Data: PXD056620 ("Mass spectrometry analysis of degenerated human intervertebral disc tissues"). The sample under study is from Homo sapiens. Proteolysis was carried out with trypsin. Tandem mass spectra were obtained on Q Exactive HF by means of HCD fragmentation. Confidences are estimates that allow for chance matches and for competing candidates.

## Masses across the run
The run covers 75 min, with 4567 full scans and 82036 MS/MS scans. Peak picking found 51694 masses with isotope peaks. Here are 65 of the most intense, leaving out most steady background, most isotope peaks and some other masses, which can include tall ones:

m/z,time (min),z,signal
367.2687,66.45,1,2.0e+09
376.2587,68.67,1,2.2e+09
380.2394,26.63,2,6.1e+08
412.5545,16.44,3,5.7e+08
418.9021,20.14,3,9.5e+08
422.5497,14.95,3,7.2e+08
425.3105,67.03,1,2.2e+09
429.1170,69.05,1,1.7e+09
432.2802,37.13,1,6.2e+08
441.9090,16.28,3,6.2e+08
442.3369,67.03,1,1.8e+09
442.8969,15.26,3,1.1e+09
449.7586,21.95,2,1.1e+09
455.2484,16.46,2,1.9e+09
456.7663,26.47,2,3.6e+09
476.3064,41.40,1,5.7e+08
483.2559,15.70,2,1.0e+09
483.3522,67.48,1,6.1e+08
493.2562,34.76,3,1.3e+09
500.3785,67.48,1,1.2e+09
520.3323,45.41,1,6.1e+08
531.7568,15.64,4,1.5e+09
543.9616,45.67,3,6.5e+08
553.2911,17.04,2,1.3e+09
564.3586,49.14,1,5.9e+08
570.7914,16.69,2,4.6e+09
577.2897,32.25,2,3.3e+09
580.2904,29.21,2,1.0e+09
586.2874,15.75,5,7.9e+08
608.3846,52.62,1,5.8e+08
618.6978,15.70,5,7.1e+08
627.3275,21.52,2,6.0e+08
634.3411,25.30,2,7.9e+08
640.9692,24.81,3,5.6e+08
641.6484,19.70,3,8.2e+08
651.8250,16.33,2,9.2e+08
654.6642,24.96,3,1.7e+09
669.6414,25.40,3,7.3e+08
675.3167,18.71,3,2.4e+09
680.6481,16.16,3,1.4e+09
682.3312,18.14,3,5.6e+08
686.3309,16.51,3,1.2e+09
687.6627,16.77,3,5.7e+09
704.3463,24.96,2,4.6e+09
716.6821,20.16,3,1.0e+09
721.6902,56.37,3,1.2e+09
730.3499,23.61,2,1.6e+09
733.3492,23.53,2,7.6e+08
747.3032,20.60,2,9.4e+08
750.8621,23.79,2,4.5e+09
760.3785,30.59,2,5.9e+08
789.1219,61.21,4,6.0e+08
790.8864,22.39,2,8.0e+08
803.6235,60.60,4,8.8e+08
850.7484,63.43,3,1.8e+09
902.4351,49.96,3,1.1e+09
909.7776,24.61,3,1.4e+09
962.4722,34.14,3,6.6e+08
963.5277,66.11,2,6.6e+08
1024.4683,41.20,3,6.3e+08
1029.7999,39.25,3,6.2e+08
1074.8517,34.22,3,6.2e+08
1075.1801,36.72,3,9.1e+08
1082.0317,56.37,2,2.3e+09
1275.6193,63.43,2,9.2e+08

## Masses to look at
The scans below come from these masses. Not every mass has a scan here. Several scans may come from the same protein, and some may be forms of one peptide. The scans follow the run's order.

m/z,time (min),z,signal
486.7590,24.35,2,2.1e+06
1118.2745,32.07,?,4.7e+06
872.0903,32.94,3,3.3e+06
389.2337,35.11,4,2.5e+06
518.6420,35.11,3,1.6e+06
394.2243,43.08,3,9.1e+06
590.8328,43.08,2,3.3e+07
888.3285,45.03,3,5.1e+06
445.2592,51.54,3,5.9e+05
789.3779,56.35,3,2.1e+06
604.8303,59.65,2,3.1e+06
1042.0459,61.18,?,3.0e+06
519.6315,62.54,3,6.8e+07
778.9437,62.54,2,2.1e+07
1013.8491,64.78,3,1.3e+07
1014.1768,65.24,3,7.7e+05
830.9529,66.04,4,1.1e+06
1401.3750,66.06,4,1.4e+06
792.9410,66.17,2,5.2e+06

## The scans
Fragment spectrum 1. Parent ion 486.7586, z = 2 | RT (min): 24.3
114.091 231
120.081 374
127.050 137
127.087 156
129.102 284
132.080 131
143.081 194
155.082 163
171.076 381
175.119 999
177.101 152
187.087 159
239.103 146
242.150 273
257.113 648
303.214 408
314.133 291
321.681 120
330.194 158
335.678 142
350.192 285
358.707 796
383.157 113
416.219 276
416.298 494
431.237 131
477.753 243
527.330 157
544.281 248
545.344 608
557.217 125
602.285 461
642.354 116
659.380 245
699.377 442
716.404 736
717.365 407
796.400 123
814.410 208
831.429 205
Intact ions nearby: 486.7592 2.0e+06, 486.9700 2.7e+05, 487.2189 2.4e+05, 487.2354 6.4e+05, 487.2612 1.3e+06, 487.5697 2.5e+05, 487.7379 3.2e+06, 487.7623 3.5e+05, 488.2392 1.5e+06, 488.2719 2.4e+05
Peptide matches:
1. (+27.99)-LDGNEIKR (0.90)
Source protein: Fibromodulin (FMOD, Q06828)
Marked peaks:
114.091: a1
175.119: y1
239.103: b2-H2O
257.113: b2
303.214: y2
314.133: b3
321.681: y5-NH3++
330.194: y5++
350.192: y6-NH3++
358.707: y6++
416.219: y7++
416.298: y3
477.753: prec-H2O++
527.330: y4-H2O
545.344: y4
557.217: b5
642.354: y5-NH3
659.380: y5
699.377: y6-NH3
716.404: y6
814.410: y7-NH3
831.429: y7

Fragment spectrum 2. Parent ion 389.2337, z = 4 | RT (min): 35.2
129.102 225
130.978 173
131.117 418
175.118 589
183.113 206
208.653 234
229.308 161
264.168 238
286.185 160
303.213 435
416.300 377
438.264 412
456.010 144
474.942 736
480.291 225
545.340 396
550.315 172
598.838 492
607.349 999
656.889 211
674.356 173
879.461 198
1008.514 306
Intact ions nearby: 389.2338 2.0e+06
Against scan 1, this peptide measures about 581.40 Da heavier. The peaks in common include that scan's y1, y2, y3 and y4.
Peptide matches:
1. LQVLRLDGNEIKR (0.99)
Source protein: Fibromodulin (FMOD, Q06828)
Marked peaks:
175.118: y1
208.653: y3++
264.168: y4-H2O++
286.185: y2-NH3
303.213: y2
416.300: y3
438.264: y11+++
545.340: y4
598.838: y10-NH3++
607.349: y10++
656.889: y11++

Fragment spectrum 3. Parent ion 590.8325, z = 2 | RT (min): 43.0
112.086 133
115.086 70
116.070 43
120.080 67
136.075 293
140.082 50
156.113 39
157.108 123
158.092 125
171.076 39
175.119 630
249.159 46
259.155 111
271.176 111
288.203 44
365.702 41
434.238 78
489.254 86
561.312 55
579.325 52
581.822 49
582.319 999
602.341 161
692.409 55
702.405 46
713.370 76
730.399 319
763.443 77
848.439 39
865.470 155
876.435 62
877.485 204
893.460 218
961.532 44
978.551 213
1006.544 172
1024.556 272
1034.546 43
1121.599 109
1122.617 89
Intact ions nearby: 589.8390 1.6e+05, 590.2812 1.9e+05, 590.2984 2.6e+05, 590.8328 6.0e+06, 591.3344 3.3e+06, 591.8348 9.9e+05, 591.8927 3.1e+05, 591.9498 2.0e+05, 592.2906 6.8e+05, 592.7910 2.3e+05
Peptide matches:
1. RFNALQYLR (0.99)
Source protein: Lumican (LUM, P51884)
Marked peaks:
112.086: immonium R-NH3
120.080: immonium F
136.075: immonium Y
157.108: y1-H2O
158.092: y1-NH3
175.119: y1
271.176: y2-NH3
288.203: y2
365.702: b6++
434.238: y3-NH3
489.254: b4
561.312: y4-H2O
579.325: y4
581.822: prec-H2O++
582.319: prec-NH3++
602.341: b5
692.409: y5
702.405: a6
713.370: b6-NH3
730.399: b6
763.443: y6
865.470: a7
876.435: b7-NH3
877.485: y7
893.460: b7
978.551: a8
1006.544: b8
1024.556: y8

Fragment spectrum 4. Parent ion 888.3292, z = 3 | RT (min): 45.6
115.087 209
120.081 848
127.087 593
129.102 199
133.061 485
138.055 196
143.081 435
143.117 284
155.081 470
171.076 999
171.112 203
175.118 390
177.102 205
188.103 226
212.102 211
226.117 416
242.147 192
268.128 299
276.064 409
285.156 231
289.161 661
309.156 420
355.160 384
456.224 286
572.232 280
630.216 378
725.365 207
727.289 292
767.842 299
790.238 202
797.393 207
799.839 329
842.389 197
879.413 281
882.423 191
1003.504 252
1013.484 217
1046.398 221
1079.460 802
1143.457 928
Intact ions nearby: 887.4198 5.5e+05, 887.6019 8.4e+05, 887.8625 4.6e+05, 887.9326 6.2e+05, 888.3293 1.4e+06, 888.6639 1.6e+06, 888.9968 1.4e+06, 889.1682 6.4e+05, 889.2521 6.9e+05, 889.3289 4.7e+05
Peptide matches:
1. DC(+57.02)PQEC(+57.02)DC(+57.02)PPNFPTAM(+15.99)YC(+57.02)DNR (0.90)
Source protein: Fibromodulin (FMOD, Q06828)
Marked peaks:
120.081: immonium F
175.118: y1
276.064: b2
289.161: y2
309.156: internal PPN
355.160: internal PQE
456.224: internal PPNF
572.232: y9++
630.216: b5
727.289: y5
767.842: y13-CH4SO++
790.238: b6
799.839: y13++
1046.398: y8
1079.460: y9-CH4SO
1143.457: y9

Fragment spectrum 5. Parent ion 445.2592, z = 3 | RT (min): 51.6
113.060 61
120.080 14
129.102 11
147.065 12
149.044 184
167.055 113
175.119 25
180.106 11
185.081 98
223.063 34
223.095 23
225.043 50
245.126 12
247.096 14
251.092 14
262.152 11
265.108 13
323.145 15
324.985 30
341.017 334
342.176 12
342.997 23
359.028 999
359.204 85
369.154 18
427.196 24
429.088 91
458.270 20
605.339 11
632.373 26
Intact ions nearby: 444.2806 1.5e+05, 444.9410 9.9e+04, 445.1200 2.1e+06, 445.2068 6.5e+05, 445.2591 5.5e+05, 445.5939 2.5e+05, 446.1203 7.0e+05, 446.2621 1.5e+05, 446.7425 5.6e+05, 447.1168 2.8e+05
Peptide matches:
1. NLKYLPFVPSR (0.90)
Source protein: Fibromodulin (FMOD, Q06828)
Marked peaks:
120.080: immonium F
175.119: y1
180.106: y3++
245.126: y2-NH3
262.152: y2
342.176: y3-NH3
359.204: y3
458.270: y4
605.339: y5
632.373: b5

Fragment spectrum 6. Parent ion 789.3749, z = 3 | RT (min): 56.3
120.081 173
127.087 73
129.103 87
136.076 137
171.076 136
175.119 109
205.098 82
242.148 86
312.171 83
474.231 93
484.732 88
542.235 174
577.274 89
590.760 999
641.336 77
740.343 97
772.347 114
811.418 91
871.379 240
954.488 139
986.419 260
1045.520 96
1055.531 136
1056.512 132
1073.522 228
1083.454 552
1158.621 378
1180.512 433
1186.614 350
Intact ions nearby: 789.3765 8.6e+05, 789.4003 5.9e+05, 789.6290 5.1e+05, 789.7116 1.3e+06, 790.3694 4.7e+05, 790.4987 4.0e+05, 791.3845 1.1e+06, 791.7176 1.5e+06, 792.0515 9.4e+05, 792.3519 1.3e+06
Peptide matches:
1. LDGNRISETSLPPDMYEC(+57.02)LR (0.90)
Source protein: Lumican (LUM, P51884)
Marked peaks:
136.076: immonium Y
175.119: y1
542.235: y8++
577.274: y4
590.760: y9++
740.343: y5
871.379: y6
986.419: y7
1073.522: b10
1083.454: y8
1180.512: y9
1186.614: b11

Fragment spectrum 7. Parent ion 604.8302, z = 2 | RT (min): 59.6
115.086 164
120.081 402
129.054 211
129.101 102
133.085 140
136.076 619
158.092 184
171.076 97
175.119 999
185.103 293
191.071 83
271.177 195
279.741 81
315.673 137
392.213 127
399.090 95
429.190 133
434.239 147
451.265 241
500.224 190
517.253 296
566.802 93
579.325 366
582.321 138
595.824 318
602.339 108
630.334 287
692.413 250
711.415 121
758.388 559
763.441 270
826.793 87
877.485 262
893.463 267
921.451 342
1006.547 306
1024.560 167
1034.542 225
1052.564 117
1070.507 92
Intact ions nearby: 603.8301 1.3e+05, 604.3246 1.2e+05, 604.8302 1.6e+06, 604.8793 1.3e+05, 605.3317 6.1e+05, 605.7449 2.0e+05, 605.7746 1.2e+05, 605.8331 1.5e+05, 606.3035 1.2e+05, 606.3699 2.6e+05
Relative to scan 3, this peptide measures about 28.00 Da heavier. The peaks in common include that scan's y1, y4, y5, y6, y7 and y8. Shifted by that mass: that scan's b4 to 517.253, b5 to 630.334, b6 to 758.388, b7 to 921.451, b8 to 1034.542.
Peptide matches:
1. (+27.99)-RFNALQYLR (0.90)
Source protein: Lumican (LUM, P51884)
Marked peaks:
120.081: immonium F
136.076: immonium Y
158.092: y1-NH3
175.119: y1
185.103: b1
271.177: y2-NH3
315.673: b5++
429.190: b3-NH3
434.239: y3-NH3
451.265: y3
500.224: b4-NH3
517.253: b4
579.325: y4
595.824: prec-H2O++
602.339: a5
630.334: b5
692.413: y5
758.388: b6
763.441: y6
877.485: y7
893.463: a7
921.451: b7
1006.547: a8
1024.560: y8
1034.542: b8

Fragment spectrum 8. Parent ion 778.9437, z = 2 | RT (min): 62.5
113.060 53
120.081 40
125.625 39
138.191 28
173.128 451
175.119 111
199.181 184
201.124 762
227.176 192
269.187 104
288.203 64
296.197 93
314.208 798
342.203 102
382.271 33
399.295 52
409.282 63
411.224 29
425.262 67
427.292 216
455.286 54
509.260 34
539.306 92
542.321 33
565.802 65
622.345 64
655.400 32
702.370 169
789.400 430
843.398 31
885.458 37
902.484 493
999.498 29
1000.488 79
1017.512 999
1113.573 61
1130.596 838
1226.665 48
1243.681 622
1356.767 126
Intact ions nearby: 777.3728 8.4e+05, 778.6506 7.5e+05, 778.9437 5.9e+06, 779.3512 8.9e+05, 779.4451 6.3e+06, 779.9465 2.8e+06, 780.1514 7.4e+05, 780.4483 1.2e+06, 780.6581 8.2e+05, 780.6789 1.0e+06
Peptide matches:
1. SLILLDLSYNHLR (0.99)
Source protein: Fibromodulin (FMOD, Q06828)
Marked peaks:
173.128: a2
175.119: y1
199.181: internal LI-CO
201.124: b2
227.176: internal LI
288.203: y2
296.197: b3-H2O
314.208: b3
342.203: internal LLD
399.295: a4
409.282: b4-H2O
425.262: y3
427.292: b4
455.286: internal ILLD
509.260: y8++
539.306: y4
565.802: y9++
622.345: y10++
655.400: b6
702.370: y5
789.400: y6
885.458: y7-NH3
902.484: y7
999.498: y8-H2O
1000.488: y8-NH3
1017.512: y8
1113.573: y9-NH3
1130.596: y9
1226.665: y10-NH3
1243.681: y10
1356.767: y11

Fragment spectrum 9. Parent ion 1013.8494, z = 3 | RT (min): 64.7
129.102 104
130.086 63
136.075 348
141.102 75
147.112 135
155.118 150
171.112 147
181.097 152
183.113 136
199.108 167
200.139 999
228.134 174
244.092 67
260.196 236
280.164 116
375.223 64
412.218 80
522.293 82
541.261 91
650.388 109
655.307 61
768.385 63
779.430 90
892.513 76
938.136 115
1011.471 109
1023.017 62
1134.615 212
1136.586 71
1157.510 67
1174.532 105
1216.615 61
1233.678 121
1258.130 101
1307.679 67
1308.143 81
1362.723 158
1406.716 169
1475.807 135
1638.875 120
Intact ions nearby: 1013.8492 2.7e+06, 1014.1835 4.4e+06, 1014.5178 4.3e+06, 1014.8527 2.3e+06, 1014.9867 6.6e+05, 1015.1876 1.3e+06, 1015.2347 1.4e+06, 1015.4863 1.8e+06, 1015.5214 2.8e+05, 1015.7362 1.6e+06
Peptide matches:
1. NIPTVNENLENYYLEVNQLEKFDIK (0.99)
Source protein: Lumican (LUM, P51884)
Marked peaks:
129.102: y1-H2O
130.086: y1-NH3
136.075: immonium Y
147.112: y1
171.112: internal PT-CO
181.097: internal PT-H2O
199.108: internal PT
200.139: a2
228.134: b2
244.092: internal NE
260.196: y2
375.223: y3
412.218: internal PTVN
522.293: y4
541.261: internal PTVNE
650.388: y5
655.307: internal PTVNEN
768.385: b7
779.430: y6
892.513: y7
938.136: y23+++
1023.017: y16++
1134.615: y9
1136.586: y18++
1233.678: y10
1258.130: y20++
1362.723: y11
1406.716: y23++
1475.807: y12
1638.875: y13

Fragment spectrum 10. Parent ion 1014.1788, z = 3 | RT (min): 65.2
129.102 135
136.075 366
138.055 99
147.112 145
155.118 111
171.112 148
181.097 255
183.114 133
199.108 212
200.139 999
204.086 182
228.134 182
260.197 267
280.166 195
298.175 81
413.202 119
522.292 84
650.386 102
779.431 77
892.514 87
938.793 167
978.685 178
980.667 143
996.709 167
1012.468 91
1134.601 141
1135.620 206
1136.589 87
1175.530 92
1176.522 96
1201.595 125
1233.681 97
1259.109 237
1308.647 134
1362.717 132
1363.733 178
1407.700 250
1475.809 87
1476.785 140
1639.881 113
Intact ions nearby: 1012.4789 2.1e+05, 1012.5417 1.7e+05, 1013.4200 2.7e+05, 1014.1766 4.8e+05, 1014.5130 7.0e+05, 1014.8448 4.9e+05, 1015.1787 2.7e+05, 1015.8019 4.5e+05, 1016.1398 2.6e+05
Peptide matches:
1. NIPTVNENLEN(+0.98)YYLEVNQLEKFDIK (0.30)
2. NIPTVN(+0.98)ENLENYYLEVNQLEKFDIK (0.25)
3. NIPTVNEN(+0.98)LENYYLEVNQLEKFDIK (0.25)
4. NIPTVNENLENYYLEVNQLEKFDIK as its M+1 isotope (0.10)
Source protein: Lumican (LUM, P51884)
Marked peaks for the first candidate:
129.102: y1-H2O
136.075: immonium Y
147.112: y1
171.112: internal PT-CO
181.097: internal PT-H2O
199.108: internal PT
200.139: a2
228.134: b2
260.197: y2
280.166: internal PTV-H2O
298.175: internal PTV
522.292: y4
650.386: y5
779.431: y6
892.514: y7
1201.595: y19++
1233.681: y10
1362.717: y11
1475.809: y12

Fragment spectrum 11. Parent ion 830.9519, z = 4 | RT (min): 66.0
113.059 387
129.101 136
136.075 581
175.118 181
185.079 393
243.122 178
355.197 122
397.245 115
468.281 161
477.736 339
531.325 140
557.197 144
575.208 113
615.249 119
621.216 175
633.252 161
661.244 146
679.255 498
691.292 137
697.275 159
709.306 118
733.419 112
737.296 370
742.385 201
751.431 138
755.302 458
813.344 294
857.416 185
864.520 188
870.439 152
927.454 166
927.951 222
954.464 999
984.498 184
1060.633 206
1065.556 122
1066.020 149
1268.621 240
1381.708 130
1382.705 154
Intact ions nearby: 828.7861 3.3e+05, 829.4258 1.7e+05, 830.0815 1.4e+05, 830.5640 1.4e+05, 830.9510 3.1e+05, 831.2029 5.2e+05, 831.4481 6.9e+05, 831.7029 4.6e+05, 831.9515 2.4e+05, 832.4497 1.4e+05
Peptide matches:
1. LPSGLPVSLLTLYLDN(+0.98)NKISNIPDEYFKR (0.45)
2. LPSGLPVSLLTLYLDNN(+0.98)KISNIPDEYFKR (0.40)
Source protein: Lumican (LUM, P51884)
Marked peaks for the first candidate:
136.075: immonium Y
175.118: y1
355.197: b4
397.245: internal LPVS
468.281: b5
477.736: y7++
733.419: b8-H2O
742.385: y5
751.431: b8
857.416: y6
864.520: b9
927.454: y15++
927.951: y15++ isotope
954.464: y7
1060.633: b11-H2O
1268.621: y10
1381.708: y11
1382.705: y11 isotope

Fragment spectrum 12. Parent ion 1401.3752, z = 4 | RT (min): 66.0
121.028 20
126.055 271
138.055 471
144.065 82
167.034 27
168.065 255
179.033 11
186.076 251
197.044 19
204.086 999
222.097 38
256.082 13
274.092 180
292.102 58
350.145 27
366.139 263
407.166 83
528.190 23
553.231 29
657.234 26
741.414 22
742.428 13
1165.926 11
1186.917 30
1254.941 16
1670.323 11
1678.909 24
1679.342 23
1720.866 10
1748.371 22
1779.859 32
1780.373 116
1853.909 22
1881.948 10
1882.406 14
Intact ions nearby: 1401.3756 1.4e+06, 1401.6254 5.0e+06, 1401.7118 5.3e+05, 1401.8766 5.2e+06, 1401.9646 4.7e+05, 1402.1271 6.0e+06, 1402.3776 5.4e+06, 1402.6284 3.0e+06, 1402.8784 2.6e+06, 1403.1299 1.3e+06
Peptide matches: unassigned

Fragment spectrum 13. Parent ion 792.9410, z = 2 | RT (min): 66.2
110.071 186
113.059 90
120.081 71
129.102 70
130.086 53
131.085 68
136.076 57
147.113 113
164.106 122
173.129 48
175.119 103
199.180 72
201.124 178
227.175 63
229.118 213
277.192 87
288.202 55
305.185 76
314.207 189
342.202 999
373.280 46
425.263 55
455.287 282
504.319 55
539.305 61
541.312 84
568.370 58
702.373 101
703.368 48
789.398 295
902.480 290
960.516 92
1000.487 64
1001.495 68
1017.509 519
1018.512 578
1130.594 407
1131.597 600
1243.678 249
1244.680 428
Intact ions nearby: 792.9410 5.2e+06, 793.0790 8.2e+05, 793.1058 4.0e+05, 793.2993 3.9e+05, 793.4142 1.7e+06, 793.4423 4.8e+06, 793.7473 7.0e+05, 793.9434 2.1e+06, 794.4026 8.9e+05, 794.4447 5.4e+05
Compared with scan 8, this peptide measures about 27.99 Da heavier. Recurring here: scan 8's y3, y4, y5, y6, y7, y8, y9 and y10. Shifted by that mass: scan 8's b2 to 229.118, b3 to 342.202, b4 to 455.287.
Peptide matches:
1. (+27.99)-SLILLDLSYNHLR (0.85)
Source protein: Fibromodulin (FMOD, Q06828)
Marked peaks:
110.071: immonium H
136.076: immonium Y
175.119: y1
199.180: internal LI-CO
201.124: a2
227.175: internal LI
229.118: b2
288.202: y2
314.207: a3
342.202: b3
425.263: y3
455.287: b4
539.305: y4
568.370: b5
702.373: y5
789.398: y6
902.480: y7
1000.487: y8-NH3
1001.495: y8-NH3 isotope
1017.509: y8
1018.512: y8 isotope
1130.594: y9
1243.678: y10

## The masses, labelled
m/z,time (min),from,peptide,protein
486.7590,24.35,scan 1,(+27.99)-LDGNEIKR,FMOD
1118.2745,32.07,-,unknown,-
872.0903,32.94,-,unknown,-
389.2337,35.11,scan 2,LQVLRLDGNEIKR,FMOD
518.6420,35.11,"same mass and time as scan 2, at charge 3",LQVLRLDGNEIKR,FMOD
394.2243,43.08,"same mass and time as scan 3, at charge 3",RFNALQYLR,LUM
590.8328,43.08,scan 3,RFNALQYLR,LUM
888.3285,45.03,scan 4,DC(+57.02)PQEC(+57.02)DC(+57.02)PPNFPTAM(+15.99)YC(+57.02)DNR,FMOD
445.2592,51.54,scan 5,NLKYLPFVPSR,FMOD
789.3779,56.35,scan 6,LDGNRISETSLPPDMYEC(+57.02)LR,LUM
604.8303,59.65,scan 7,(+27.99)-RFNALQYLR,LUM
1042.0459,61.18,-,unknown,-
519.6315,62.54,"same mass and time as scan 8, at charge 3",SLILLDLSYNHLR,FMOD
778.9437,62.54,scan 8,SLILLDLSYNHLR,FMOD
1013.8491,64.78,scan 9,NIPTVNENLENYYLEVNQLEKFDIK,LUM
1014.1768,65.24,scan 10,NIPTVNENLEN(+0.98)YYLEVNQLEKFDIK (modification uncertain),LUM
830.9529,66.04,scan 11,LPSGLPVSLLTLYLDN(+0.98)NKISNIPDEYFKR (site uncertain),LUM
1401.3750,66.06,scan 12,unknown,-
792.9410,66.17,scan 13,(+27.99)-SLILLDLSYNHLR,FMOD

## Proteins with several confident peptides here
- Scans 1, 2, 4, 5, 8 and 13: 5 peptides of Fibromodulin (FMOD, Q06828). These scans cover residues 75-106, 224-236 and 345-357 of its 376 residues.
- Scans 3, 6, 7, 9, 10 and 11: 4 peptides of Lumican (LUM, P51884). These scans cover residues 199-235, 268-292 and 311-330 of its 338 residues.